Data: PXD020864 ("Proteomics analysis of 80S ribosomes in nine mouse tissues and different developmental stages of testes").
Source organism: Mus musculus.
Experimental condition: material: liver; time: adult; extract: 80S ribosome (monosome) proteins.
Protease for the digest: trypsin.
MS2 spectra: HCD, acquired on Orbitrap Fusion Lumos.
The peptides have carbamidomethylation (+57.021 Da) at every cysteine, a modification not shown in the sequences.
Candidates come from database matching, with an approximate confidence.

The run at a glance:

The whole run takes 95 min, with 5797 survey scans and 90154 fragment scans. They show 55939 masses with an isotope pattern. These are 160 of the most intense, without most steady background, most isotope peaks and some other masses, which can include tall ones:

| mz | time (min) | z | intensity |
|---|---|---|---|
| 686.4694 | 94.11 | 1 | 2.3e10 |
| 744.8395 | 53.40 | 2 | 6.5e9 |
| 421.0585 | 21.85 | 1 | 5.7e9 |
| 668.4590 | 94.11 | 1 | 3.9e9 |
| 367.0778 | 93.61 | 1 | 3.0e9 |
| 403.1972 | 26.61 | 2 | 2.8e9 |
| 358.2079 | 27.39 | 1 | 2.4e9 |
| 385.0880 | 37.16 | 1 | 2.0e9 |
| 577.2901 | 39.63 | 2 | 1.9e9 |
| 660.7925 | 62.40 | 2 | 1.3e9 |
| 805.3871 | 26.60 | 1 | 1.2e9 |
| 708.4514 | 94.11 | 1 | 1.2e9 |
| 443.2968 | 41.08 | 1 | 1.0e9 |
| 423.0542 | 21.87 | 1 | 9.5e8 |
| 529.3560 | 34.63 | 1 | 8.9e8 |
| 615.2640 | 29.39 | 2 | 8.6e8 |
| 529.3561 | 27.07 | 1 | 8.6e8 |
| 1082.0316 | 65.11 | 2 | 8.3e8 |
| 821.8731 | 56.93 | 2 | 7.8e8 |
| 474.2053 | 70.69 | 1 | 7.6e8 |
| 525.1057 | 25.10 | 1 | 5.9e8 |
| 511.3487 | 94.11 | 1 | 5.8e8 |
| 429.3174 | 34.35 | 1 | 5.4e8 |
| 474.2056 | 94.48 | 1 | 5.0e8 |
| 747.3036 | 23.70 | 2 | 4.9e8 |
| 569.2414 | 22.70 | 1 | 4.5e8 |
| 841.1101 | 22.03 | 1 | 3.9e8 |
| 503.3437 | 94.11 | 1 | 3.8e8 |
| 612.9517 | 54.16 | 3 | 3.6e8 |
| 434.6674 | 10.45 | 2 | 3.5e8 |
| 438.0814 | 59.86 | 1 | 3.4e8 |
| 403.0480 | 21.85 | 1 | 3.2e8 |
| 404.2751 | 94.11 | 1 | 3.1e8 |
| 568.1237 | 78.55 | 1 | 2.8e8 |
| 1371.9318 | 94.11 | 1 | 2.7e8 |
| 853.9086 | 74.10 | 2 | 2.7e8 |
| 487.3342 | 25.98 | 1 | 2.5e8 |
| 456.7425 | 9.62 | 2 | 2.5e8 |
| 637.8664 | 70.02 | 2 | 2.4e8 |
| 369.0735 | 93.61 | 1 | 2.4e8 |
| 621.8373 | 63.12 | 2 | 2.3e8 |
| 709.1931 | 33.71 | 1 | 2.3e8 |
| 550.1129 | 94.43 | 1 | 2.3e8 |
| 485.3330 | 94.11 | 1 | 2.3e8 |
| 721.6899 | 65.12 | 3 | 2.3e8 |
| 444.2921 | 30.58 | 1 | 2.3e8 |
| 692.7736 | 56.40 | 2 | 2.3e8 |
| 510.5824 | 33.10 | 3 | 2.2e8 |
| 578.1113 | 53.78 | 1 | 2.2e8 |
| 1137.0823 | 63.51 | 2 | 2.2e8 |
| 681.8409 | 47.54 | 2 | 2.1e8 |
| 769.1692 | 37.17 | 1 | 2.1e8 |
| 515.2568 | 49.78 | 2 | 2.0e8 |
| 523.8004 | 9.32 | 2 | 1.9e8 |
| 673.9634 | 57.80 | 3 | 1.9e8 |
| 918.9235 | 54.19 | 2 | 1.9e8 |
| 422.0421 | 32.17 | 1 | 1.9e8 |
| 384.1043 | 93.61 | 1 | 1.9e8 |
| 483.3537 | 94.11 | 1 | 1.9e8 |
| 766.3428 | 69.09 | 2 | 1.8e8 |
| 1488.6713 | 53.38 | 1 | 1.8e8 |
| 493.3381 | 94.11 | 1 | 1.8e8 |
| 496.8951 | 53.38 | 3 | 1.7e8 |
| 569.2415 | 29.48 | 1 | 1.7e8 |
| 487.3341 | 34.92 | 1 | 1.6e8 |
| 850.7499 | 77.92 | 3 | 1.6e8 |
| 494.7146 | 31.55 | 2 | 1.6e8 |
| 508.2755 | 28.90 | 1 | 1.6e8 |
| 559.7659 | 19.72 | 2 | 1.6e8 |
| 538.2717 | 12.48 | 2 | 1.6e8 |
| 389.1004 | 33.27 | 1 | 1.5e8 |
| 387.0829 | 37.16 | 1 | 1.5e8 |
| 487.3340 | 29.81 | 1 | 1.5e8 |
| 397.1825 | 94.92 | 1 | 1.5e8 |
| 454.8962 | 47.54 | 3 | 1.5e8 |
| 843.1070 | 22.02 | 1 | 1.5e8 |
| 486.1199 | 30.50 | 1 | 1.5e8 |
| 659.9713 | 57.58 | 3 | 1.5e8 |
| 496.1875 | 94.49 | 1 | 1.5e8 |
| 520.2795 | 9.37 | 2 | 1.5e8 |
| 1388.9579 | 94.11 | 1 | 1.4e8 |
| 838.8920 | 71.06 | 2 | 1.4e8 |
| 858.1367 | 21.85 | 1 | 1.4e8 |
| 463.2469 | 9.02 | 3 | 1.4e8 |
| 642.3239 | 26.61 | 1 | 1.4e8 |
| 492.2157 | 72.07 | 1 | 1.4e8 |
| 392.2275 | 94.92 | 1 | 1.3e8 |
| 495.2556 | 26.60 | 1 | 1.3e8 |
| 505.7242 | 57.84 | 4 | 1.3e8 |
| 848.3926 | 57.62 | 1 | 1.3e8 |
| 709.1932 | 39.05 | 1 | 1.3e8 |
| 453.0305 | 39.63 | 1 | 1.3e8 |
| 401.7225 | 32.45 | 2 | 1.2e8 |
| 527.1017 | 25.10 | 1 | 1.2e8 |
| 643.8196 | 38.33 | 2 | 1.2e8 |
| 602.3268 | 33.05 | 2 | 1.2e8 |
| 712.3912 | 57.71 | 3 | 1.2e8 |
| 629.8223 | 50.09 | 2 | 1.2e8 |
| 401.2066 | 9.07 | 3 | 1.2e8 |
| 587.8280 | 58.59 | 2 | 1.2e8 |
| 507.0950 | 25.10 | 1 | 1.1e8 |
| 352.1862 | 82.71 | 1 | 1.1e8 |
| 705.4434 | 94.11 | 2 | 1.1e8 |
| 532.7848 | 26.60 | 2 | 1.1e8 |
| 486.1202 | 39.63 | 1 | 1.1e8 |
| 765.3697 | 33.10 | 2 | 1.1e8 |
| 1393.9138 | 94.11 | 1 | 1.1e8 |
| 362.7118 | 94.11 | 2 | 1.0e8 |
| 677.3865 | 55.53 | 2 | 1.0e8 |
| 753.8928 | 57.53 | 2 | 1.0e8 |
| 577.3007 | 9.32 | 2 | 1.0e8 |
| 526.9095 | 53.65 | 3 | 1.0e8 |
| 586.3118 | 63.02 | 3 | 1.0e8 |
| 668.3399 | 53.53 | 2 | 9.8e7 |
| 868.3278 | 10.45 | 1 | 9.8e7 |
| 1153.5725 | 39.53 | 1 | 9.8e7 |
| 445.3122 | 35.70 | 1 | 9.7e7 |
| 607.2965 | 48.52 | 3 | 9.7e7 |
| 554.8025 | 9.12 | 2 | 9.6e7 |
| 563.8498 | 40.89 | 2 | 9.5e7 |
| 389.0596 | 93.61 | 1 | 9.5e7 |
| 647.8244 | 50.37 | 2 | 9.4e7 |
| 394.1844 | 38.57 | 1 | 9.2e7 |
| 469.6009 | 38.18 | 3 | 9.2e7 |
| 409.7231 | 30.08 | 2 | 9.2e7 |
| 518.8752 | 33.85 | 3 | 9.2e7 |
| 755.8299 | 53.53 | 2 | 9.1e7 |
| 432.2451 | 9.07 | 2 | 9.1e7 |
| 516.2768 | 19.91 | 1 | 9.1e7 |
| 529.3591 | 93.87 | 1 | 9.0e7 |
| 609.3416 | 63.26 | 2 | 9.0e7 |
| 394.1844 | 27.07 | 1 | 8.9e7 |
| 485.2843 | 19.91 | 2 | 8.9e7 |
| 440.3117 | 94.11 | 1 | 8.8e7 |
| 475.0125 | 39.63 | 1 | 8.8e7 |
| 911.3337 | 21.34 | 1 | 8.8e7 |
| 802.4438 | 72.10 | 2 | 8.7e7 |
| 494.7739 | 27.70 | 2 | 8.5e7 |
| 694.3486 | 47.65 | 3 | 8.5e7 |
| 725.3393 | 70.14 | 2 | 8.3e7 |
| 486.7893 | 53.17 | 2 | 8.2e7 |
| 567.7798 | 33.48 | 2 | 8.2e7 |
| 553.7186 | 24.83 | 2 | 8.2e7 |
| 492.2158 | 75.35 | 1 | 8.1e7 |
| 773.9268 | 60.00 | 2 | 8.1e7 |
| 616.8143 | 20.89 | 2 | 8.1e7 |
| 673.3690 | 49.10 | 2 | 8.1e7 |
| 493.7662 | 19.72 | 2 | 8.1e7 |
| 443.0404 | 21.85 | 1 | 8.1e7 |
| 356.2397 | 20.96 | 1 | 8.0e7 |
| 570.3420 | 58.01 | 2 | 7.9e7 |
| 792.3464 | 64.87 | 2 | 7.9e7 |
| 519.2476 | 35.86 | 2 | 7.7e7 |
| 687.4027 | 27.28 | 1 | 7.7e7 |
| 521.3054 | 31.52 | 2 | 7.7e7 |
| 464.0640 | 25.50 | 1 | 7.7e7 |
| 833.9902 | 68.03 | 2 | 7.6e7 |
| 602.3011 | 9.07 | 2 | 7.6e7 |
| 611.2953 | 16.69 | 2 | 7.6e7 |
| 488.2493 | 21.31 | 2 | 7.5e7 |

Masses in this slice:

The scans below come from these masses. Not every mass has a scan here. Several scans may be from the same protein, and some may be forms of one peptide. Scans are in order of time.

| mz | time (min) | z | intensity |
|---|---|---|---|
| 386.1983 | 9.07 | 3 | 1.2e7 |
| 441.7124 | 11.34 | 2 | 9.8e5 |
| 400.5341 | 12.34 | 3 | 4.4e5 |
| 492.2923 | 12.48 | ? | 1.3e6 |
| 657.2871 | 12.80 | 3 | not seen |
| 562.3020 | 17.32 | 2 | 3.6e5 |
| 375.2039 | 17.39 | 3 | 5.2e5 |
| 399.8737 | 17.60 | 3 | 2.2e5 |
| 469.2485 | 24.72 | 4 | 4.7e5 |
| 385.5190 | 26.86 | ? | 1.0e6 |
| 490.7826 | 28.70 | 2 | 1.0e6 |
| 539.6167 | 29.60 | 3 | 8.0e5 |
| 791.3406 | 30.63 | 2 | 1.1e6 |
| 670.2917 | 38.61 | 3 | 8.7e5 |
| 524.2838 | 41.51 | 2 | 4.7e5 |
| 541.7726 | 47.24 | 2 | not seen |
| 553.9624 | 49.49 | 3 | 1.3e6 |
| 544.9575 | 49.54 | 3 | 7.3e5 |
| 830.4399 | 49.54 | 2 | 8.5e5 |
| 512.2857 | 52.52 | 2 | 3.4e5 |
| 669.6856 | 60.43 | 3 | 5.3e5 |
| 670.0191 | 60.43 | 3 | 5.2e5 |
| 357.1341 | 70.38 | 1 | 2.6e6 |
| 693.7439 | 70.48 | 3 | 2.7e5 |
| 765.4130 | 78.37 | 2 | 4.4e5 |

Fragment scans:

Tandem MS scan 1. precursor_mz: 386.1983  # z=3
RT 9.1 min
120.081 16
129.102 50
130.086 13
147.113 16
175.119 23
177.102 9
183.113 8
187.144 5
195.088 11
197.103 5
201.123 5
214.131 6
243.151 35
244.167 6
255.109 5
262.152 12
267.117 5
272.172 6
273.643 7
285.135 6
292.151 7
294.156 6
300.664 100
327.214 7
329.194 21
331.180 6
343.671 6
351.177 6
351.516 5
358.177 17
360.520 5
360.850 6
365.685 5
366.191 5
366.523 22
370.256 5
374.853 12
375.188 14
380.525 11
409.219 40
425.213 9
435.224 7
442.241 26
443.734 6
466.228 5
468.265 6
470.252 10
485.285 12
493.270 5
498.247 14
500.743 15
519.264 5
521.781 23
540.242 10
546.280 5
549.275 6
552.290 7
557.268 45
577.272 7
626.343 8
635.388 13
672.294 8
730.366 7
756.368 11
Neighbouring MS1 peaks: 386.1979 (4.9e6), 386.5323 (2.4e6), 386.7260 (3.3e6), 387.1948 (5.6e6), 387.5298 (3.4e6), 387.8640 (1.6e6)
Assignments:
175.119: y1
197.103: b2-NH3
214.131: b2
243.151: y4++
272.172: y2
292.151: y5-NH3++
300.664: y5++
327.214: b3
329.194: y3
358.177: y6++
380.525: parent-NH3+++
425.213: b4-NH3
442.241: b4
468.265: y4-NH3
500.743: y9++
540.242: b5-NH3
557.268: b5
672.294: b6
Candidates, best first:
#1 RGLDDDRGPR [0.99]

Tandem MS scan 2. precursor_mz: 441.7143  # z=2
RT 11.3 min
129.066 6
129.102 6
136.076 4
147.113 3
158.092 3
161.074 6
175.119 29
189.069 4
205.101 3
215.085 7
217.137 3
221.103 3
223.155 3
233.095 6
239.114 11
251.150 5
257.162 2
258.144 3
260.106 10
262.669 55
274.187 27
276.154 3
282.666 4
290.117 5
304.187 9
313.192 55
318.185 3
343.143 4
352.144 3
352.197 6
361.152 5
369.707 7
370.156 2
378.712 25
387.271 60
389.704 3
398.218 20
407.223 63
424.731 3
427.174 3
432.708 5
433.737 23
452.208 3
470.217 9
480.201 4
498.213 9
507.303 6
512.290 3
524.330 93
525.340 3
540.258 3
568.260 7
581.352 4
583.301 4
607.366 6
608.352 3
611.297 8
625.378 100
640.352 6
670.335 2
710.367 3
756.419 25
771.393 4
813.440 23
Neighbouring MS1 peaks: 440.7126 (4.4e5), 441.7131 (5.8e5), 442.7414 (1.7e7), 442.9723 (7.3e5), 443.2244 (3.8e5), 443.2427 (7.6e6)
Assignments:
129.102: y1-H2O
136.076: Imm-Y
147.113: y1
258.144: y2-H2O
276.154: y2
432.708: parent-H2O++
568.260: y4
Candidates, best first:
#1 QSVYEEK [0.90]

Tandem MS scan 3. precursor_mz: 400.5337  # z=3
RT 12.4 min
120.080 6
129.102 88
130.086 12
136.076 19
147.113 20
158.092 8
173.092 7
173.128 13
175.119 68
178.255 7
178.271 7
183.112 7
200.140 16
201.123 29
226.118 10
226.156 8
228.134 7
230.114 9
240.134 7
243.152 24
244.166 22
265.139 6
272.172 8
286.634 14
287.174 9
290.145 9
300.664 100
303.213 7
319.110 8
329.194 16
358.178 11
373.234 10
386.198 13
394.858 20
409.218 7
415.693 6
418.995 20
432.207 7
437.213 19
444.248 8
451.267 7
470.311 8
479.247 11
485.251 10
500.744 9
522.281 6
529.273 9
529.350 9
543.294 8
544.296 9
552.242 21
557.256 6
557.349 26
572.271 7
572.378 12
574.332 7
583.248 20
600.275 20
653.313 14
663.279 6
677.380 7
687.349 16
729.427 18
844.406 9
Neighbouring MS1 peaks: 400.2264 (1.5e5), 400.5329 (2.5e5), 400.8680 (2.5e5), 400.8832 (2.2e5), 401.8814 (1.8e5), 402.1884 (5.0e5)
Compared with scan 1, the neutral mass is about 43.01 Da heavier. Shared peaks include scan 1's y1, y2, y3, y4++, y5++, y6++ and y9++. Shifted by that mass: scan 1's b4 to 485.251, b5 to 600.275.
Assignments:
158.092: y1-NH3
175.119: y1
243.152: y4++
272.172: y2
300.664: y5++
329.194: y3
358.178: y6++
394.858: parent-NH3+++
415.693: y7++
485.251: b4
500.744: y9++
583.248: b5-NH3
600.275: b5
Candidates, best first:
#1 [Carbamyl]-RGLDDDRGPR [0.90]

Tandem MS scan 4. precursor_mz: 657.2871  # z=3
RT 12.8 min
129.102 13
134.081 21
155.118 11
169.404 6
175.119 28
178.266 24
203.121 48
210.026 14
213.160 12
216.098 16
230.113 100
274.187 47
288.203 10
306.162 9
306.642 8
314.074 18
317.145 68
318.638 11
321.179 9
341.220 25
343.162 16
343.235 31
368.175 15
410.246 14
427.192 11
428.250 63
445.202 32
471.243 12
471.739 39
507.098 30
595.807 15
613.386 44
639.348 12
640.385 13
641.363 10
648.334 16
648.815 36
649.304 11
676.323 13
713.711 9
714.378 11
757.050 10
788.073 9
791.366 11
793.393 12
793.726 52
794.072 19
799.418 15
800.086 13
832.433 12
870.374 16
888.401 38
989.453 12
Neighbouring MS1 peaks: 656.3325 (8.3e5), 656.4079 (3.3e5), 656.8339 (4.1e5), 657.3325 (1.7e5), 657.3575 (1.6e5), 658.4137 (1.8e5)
Assignments:
175.119: y1
203.121: a2
274.187: y2
368.175: b3
676.323: y6
870.374: y15++
888.401: y8
989.453: y9
Candidates, best first:
#1 VMHTQCHSTPDSAEDVR [0.99]

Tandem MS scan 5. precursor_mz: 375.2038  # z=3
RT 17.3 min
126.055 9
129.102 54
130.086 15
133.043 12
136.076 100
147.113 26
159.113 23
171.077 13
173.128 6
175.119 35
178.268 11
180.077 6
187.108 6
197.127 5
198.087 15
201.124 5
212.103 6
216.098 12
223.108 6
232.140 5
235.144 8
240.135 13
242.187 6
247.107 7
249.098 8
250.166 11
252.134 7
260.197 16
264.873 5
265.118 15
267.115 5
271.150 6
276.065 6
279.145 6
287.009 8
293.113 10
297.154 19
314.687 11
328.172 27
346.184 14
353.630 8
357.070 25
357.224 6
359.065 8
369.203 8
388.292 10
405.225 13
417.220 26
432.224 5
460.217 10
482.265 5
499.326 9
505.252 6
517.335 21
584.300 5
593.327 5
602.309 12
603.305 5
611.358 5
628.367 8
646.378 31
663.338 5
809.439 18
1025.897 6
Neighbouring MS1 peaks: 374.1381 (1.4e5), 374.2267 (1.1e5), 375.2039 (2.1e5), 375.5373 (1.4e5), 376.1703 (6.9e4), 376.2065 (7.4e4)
Relative to scan 2, this peptide measures about 241.18 Da heavier. Recurring here: scan 2's y1. Moved by the same mass: that scan's y2 to 517.335 (y4 here), y4 to 809.439 (y6 here).
Assignments:
129.102: y1-H2O
130.086: y1-NH3
136.076: Imm-Y
147.113: y1
159.113: internal SV-CO
187.108: internal SV
198.087: b2-H2O
216.098: b2
242.187: y2-H2O
250.166: y4-H2O++
260.197: y2
265.118: internal YE-CO
293.113: internal YE
297.154: b3-H2O
314.687: y5-H2O++
369.203: parent-H2O+++
388.292: y3
405.225: y6++
460.217: b4-H2O
499.326: y4-H2O
517.335: y4
628.367: y5-H2O
646.378: y5
809.439: y6
Candidates, best first:
#1 QSVYEEKLK [0.99]

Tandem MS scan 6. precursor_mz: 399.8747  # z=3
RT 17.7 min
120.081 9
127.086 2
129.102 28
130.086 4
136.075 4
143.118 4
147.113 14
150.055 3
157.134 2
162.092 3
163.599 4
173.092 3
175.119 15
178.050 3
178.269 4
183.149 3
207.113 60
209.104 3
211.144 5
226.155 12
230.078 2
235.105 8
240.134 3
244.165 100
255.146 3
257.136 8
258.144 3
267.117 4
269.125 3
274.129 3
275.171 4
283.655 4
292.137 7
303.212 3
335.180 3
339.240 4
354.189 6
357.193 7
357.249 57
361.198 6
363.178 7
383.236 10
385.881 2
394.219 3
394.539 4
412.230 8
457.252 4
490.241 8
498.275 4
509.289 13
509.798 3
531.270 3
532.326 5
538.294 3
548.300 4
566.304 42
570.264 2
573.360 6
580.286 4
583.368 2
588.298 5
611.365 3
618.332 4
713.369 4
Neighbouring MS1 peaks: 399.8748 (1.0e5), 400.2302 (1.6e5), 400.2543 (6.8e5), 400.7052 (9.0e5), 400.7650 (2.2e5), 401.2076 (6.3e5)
Assignments: none made
Candidates, best first: no peptide assigned

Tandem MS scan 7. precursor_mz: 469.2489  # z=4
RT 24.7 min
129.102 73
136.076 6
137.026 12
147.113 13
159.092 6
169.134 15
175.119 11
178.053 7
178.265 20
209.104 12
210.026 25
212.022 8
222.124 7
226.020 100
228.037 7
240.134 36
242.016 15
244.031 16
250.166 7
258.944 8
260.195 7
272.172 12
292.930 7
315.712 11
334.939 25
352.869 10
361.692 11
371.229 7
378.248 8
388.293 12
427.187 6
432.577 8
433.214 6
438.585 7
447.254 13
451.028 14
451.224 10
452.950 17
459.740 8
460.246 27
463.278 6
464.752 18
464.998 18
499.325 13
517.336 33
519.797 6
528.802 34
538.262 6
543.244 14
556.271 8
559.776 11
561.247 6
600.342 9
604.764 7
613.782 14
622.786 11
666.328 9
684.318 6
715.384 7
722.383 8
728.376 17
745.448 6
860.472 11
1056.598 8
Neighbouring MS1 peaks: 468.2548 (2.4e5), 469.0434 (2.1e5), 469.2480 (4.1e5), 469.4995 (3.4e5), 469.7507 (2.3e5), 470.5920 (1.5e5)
Assignments:
129.102: y1-H2O
147.113: y1
240.134: b2-H2O
250.166: y4-H2O++
260.195: y2
315.712: y5++
352.869: y9+++
371.229: internal IEK
388.293: y3
438.585: y11+++
464.752: parent-H2O++++
464.998: parent-NH3++++
499.325: y4-H2O
517.336: y4
519.797: y9-H2O++
528.802: y9++
543.244: b5-H2O
556.271: b10-H2O++
561.247: b5
613.782: b11-H2O++
622.786: b11++
745.448: y6
860.472: y7
1056.598: y9
Candidates, best first:
#1 EKTSDEKPVDDIEKIK [0.99]

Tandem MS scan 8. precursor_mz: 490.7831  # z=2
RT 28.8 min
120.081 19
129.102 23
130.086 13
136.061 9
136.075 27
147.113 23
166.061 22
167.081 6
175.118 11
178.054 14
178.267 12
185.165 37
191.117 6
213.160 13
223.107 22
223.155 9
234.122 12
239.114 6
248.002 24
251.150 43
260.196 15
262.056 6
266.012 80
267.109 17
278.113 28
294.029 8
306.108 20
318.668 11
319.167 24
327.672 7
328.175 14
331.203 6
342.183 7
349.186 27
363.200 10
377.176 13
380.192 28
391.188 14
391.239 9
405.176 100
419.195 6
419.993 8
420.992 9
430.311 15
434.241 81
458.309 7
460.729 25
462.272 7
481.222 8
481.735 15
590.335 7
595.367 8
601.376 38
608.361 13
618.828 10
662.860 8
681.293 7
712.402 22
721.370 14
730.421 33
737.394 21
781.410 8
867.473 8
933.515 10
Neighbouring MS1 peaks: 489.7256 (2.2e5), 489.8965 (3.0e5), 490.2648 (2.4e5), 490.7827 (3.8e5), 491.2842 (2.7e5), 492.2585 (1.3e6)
Assignments:
129.102: y1-H2O
130.086: y1-NH3
147.113: y1
223.155: a2
251.150: b2
260.196: y2
342.183: internal PIM
380.192: b3
391.239: y3
434.241: y7++
590.335: b5
601.376: y5
712.402: y6-H2O
721.370: b6
730.421: y6
867.473: y7
Candidates, best first:
#1 IHEPIMLK [0.99]

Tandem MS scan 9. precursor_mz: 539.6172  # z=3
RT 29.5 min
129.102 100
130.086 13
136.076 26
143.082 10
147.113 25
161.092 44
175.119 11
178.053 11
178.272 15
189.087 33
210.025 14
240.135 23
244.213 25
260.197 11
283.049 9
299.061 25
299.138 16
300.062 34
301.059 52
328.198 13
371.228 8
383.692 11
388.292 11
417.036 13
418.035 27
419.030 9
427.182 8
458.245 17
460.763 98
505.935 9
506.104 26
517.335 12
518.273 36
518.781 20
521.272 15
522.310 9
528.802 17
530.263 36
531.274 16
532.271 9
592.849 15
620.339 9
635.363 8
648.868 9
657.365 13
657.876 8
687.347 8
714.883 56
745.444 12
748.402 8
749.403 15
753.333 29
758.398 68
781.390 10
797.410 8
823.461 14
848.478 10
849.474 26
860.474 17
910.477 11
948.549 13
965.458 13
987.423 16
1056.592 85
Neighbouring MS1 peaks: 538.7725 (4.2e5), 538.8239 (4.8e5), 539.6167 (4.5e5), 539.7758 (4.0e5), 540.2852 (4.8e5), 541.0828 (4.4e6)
Relative to scan 7, this peptide measures about 257.14 Da lighter. Shared peaks include scan 7's y1, y2, y3, y4, y6, y7, y9 and y9++.
Assignments:
129.102: y1-H2O
130.086: y1-NH3
147.113: y1
161.092: a2
189.087: b2
260.197: y2
371.228: internal IEK
388.292: y3
427.182: internal PVDD
505.935: y13+++
517.335: y4
528.802: y9++
592.849: y10++
657.365: y11++
714.883: y12++
745.444: y6
758.398: y13++
860.474: y7
987.423: b9
1056.592: y9
Candidates, best first:
#1 TSDEKPVDDIEKIK [0.99]

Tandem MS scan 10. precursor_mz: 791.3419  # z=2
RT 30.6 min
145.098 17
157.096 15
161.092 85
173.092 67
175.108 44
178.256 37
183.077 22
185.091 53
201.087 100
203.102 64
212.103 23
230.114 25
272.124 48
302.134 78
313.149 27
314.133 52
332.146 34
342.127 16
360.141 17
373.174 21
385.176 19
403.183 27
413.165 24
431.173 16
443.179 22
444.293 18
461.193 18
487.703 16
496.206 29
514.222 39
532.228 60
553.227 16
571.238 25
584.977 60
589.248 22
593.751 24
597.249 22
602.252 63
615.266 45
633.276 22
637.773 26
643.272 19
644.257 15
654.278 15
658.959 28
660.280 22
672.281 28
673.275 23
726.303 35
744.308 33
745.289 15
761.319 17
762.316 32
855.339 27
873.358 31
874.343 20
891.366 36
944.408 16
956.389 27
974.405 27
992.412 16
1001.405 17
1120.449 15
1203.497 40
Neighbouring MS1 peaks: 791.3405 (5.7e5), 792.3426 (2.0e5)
Assignments:
145.098: internal TA-CO
161.092: y2
173.092: internal TA
175.108: a2
183.077: internal EA-H2O
185.091: b2-H2O
201.087: internal EA
203.102: b2
212.103: internal TQ-H2O
230.114: internal TQ
272.124: y3-H2O
302.134: internal TEA
314.133: b3-H2O
332.146: b3
360.141: internal ETE
373.174: internal TAEA
385.176: b4-H2O
403.183: b4
514.222: b5-H2O
532.228: b5
615.266: b6-H2O
633.276: b6
744.308: b7-H2O
762.316: b7
873.358: b8-H2O
891.366: b8
974.405: b9-H2O
992.412: b9
1120.449: b10
1203.497: b11-H2O
Candidates, best first:
#1 TTEAETEETQTAEAA [0.99]

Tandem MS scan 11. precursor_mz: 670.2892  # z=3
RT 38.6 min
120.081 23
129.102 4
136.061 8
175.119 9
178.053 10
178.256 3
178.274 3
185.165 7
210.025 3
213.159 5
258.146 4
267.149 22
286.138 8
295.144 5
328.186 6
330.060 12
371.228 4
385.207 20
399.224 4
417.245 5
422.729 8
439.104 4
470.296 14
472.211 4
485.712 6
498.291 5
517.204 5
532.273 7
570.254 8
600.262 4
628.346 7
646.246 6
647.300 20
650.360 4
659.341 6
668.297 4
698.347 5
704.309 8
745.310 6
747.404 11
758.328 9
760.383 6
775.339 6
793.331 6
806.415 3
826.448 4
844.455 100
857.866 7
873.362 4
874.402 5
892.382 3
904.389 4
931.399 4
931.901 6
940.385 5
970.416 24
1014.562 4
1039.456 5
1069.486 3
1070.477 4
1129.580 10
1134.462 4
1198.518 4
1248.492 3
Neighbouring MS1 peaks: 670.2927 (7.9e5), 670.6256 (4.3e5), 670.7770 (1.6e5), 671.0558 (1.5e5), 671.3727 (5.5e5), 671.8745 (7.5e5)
Assignments:
120.081: Imm-F
175.119: y1
267.149: a2
295.144: b2
472.211: y3
485.712: y8++
517.204: internal ESYH
600.262: y4
668.297: y11++
758.328: y6
857.866: y14++
873.362: y7
931.399: y15++
931.901: y15++ isotope
940.385: b7
970.416: y8
1039.456: b8
1069.486: y9
1198.518: y10
Candidates, best first:
#1 FFESYHEVPDGTQCHR [0.99]

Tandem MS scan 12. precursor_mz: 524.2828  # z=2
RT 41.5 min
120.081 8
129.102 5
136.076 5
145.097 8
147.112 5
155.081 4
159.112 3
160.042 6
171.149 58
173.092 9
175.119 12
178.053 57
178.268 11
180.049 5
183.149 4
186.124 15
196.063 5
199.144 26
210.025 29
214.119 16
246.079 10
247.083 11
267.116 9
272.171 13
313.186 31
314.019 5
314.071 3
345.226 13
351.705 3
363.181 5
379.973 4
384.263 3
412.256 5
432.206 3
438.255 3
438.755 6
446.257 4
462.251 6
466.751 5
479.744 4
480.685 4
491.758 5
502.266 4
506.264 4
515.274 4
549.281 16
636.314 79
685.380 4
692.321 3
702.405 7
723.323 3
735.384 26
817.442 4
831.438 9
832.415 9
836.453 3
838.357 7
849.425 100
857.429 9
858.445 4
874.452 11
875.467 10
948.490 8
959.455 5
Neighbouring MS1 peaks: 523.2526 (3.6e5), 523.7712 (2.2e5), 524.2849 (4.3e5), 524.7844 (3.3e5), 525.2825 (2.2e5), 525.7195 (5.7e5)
Assignments:
171.149: a2
175.119: y1
186.124: internal VN-CO
199.144: b2
214.119: internal VN
313.186: b3
363.181: y3
384.263: a4
412.256: b4
462.251: y4
515.274: parent-H2O++
549.281: y5
636.314: y6
685.380: b7
735.384: y7
849.425: y8
948.490: y9
Candidates, best first:
#1 VVNVSSVMGR [0.99]

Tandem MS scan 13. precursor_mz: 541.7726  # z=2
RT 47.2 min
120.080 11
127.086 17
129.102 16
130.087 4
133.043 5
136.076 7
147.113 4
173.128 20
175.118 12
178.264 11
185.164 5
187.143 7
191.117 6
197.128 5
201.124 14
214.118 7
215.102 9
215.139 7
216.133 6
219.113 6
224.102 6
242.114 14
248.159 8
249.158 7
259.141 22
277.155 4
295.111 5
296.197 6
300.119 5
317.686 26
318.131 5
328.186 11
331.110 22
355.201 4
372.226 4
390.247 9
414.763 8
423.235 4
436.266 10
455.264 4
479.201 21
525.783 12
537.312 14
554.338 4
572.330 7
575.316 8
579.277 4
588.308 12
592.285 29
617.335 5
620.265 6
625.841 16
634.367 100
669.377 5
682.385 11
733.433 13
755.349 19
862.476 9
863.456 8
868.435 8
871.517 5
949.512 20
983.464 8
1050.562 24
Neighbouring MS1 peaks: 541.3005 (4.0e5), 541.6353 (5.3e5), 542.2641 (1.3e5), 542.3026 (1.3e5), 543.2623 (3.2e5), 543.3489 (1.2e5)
Assignments:
133.043: Imm-C(cam)
136.076: Imm-Y
175.118: y1
215.102: b2
328.186: b3
479.201: y4
592.285: y5
755.349: y6
868.435: y7
983.464: y8
Candidates, best first:
#1 VDLYLGCSR [0.90]

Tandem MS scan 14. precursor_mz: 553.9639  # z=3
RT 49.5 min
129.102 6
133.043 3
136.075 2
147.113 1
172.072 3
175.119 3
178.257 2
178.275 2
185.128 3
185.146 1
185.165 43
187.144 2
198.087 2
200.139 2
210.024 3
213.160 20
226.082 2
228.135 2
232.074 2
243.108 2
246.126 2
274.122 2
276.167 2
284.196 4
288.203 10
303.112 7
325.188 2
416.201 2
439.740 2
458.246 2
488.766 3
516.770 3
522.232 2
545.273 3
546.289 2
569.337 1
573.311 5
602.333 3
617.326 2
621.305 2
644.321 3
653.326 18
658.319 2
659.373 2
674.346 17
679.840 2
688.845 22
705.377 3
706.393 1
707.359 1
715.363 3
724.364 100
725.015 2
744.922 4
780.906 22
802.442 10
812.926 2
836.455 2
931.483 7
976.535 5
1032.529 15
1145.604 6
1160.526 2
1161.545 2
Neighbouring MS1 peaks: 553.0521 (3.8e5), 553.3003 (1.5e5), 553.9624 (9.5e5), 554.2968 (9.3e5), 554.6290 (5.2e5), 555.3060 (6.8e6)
Assignments:
133.043: Imm-C(cam)
175.119: y1
185.128: internal LA
185.165: a2
213.160: b2
232.074: internal AC
246.126: internal CL-CO
274.122: internal CL
284.196: b3
288.203: y2
303.112: internal AAC
516.770: y9++
546.289: y4
573.311: y10++
617.326: y5
644.321: y11-H2O++
653.326: y11++
674.346: y6
679.840: y12-H2O++
688.845: y12++
715.363: y13-H2O++
724.364: y13++
780.906: y14++
802.442: y7
931.483: y8
1032.529: y9
Candidates, best first:
#1 VLAACLTEKGAEELR [0.99]

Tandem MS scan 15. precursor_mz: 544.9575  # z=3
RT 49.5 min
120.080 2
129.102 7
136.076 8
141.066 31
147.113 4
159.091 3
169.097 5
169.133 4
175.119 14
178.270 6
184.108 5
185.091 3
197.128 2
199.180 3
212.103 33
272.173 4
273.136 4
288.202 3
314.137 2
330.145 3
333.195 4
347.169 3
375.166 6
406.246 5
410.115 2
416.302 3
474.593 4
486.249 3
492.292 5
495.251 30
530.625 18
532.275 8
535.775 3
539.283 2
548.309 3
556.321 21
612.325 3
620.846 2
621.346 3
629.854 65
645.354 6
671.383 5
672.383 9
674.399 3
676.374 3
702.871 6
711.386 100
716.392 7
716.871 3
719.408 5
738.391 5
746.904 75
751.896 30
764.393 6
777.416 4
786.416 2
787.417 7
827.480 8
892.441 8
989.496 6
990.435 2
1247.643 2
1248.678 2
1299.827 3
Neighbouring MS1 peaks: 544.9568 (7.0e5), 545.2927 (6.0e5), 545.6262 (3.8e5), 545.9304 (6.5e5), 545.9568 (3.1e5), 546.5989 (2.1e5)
Assignments:
120.080: Imm-F
136.076: Imm-Y
141.066: b1
175.119: y1
184.108: a2
212.103: b2
347.169: a3
375.166: b3
416.302: y3
474.593: y11+++
492.292: y8++
539.283: parent-NH3+++
556.321: y9++
620.846: y10-H2O++
621.346: y10-NH3++
629.854: y10++
702.871: y11-NH3++
711.386: y11++
738.391: y12-NH3++
746.904: y12++
827.480: y7
Candidates, best first:
#1 [Carbamyl]-PAYFQRPENALKR [0.70]

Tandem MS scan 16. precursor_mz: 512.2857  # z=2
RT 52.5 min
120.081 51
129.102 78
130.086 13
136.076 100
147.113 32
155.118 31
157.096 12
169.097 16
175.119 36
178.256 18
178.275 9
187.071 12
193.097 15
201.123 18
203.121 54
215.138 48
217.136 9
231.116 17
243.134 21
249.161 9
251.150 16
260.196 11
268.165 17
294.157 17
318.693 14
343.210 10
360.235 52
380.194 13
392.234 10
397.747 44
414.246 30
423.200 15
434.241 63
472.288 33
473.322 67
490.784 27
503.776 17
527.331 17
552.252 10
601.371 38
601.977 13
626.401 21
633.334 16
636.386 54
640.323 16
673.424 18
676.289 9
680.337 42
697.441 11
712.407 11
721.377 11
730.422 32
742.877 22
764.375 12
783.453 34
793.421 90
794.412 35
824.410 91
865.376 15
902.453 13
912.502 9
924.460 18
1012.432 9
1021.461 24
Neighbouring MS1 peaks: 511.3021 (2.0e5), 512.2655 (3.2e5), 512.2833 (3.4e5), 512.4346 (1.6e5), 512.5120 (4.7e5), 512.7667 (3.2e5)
Relative to scan 8, this peptide measures about 43.01 Da heavier. Shared peaks include scan 8's y1, y2, y5, y6 and y7++. Moved by the same mass: that scan's b2 to 294.157, b3 to 423.200, b5 to 633.334, b6 to 764.375.
Assignments:
129.102: a1
130.086: y1-NH3
147.113: y1
157.096: b1
260.196: y2
294.157: b2
423.200: b3
434.241: y7++
503.776: parent-NH3++
601.371: y5
633.334: b5
712.407: y6-H2O
730.422: y6
764.375: b6
Candidates, best first:
#1 [Carbamyl]-IHEPIMLK [0.85]

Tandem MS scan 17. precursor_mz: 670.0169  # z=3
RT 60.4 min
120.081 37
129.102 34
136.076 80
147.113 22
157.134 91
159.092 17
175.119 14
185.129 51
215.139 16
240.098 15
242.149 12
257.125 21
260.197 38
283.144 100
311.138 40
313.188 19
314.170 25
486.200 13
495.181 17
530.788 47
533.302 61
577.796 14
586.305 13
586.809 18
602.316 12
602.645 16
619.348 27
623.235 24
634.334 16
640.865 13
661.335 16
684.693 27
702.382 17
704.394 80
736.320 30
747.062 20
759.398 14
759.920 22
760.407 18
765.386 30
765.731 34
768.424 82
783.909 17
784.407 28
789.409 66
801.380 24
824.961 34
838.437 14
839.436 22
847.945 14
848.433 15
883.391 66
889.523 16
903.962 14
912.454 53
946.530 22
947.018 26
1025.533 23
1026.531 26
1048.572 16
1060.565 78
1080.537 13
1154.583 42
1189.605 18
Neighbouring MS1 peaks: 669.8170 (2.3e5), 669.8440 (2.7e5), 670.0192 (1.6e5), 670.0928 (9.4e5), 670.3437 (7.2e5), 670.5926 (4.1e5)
Assignments:
120.081: Imm-F
129.102: y1-H2O
136.076: Imm-Y
147.113: y1
157.134: a2
185.129: b2
260.197: y2
313.188: b3
530.788: y9++
586.305: b5-H2O
602.316: y5-NH3
619.348: y5
702.382: y12++
783.909: y13++
784.407: y13++ isotope
839.436: y14-NH3++
847.945: y14++
1026.531: b9-H2O
1060.565: y9
1189.605: y10
Candidates, best first:
#1 ALQQYTLEPSEKPFDLK as its M+1 isotope [0.45]
#2 ALQQ[Deamidated]YTLEPSEKPFDLK [0.25]
#3 ALQ[Deamidated]QYTLEPSEKPFDLK [0.15]

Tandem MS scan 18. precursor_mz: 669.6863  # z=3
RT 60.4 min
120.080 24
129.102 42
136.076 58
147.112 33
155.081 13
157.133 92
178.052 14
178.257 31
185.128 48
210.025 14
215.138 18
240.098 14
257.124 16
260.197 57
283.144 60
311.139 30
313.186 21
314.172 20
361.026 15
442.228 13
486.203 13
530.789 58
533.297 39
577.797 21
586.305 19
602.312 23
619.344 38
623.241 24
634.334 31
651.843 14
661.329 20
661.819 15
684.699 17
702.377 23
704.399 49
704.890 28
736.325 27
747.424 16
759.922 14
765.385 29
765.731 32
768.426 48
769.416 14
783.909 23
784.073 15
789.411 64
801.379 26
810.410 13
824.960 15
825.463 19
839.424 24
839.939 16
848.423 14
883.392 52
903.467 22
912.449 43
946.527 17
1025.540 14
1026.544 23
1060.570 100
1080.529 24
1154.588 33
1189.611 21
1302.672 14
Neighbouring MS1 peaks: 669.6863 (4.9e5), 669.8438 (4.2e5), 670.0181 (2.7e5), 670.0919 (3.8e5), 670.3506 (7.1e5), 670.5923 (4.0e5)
Assignments:
120.080: Imm-F
129.102: y1-H2O
136.076: Imm-Y
147.112: y1
157.133: a2
185.128: b2
260.197: y2
313.186: b3
442.228: internal PSEK
530.789: y9++
586.305: b5-H2O
602.312: y5-NH3
619.344: y5
651.843: y11++
702.377: y12++
783.909: y13++
839.424: y14-NH3++
903.467: y15-NH3++
1026.544: b9-H2O
1060.570: y9
1189.611: y10
1302.672: y11
Candidates, best first:
#1 ALQQYTLEPSEKPFDLK [0.99]

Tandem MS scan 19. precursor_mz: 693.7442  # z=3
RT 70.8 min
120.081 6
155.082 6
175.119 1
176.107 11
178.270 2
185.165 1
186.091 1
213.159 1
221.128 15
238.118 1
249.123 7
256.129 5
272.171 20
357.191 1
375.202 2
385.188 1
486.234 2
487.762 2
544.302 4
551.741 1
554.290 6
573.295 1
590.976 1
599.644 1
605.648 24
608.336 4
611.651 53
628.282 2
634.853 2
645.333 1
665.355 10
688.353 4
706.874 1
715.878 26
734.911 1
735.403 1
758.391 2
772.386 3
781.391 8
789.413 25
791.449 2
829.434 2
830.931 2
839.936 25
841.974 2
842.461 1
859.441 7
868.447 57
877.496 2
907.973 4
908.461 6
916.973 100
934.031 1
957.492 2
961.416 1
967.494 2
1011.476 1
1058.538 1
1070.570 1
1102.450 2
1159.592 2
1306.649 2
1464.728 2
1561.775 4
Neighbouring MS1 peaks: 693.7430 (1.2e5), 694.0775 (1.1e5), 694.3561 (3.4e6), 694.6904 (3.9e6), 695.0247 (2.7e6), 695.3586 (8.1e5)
Assignments:
175.119: y1
185.165: a2
213.159: b2
634.853: y11++
734.911: y13++
791.449: y14++
841.974: y15++
842.461: y7-H2O
877.496: y16++
934.031: y17++
957.492: y8
1058.538: y9
Candidates, best first:
#1 VLLATLSIPITPERTDIAR [0.90]

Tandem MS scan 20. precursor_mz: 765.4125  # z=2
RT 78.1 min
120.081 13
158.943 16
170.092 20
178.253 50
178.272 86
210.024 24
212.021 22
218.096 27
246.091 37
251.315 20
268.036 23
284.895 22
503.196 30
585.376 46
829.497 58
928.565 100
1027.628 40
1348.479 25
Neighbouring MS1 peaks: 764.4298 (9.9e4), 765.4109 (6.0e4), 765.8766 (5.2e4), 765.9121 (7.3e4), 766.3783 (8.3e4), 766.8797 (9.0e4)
Assignments:
218.096: a2
246.091: b2
503.196: b4
585.376: y5
829.497: y7
928.565: y8
1027.628: y9
Candidates, best first:
#1 NMEQVVMIPSLLR [0.90]

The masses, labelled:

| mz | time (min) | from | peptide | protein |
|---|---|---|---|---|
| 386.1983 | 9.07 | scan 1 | RGLDDDRGPR | Eif3a |
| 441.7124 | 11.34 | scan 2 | QSVYEEK | Eif3a |
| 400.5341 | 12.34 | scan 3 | [Carbamyl]-RGLDDDRGPR | Eif3a |
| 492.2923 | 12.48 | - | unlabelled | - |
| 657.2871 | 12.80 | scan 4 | VMHTQCHSTPDSAEDVR | Ahsg |
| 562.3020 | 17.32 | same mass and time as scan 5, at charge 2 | QSVYEEKLK | Eif3a |
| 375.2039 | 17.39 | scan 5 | QSVYEEKLK | Eif3a |
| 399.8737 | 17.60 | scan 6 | unlabelled | - |
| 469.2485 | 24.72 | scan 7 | EKTSDEKPVDDIEKIK | Mrpl1 |
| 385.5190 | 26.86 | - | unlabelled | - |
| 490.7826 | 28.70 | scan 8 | IHEPIMLK | Eif3a |
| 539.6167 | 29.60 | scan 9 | TSDEKPVDDIEKIK | Mrpl1 |
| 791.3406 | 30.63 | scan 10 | TTEAETEETQTAEAA | Mrpl1 |
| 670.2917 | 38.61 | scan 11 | FFESYHEVPDGTQCHR | Ndufa11 |
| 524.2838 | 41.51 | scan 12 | VVNVSSVMGR | Rdh16 |
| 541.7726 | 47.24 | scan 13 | VDLYLGCSR | Helz2 |
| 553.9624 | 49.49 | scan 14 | VLAACLTEKGAEELR | Rdh16 (or a close relative) |
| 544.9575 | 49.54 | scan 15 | [Carbamyl]-PAYFQRPENALKR (uncertain) | Eif3a, if the peptide is right |
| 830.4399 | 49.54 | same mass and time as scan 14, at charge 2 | VLAACLTEKGAEELR | Rdh16 (or a close relative) |
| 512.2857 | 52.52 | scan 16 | [Carbamyl]-IHEPIMLK | Eif3a |
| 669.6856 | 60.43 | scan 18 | ALQQYTLEPSEKPFDLK | Copg1 |
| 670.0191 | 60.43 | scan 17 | ALQQYTLEPSEKPFDLK as its M+1 isotope (modification uncertain) | Copg1 |
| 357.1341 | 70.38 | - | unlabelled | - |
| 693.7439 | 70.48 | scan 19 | VLLATLSIPITPERTDIAR | Eif3a |
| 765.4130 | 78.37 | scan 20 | NMEQVVMIPSLLR | Thrsp |

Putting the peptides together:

- Scans 1, 2, 3, 5, 8, 16 and 19: 5 peptides of Eukaryotic translation initiation factor 3 subunit A (Eif3a, P23116). These scans cover residues 46-53, 322-340, 769-777 and 960-969 of its 1344 residues. Scan 15 may belong here too.
- Scans 7, 9 and 10: 3 peptides of Large ribosomal subunit protein uL1m (Mrpl1, Q99N96). These scans cover residues 63-78 and 322-336 of its 336 residues.
- Scans 12 and 14: 2 peptides of Retinol dehydrogenase 16 (Rdh16, O54909). These scans cover residues 56-70 and 159-168 of its 317 residues. 1 of the peptides could also come from a close relative.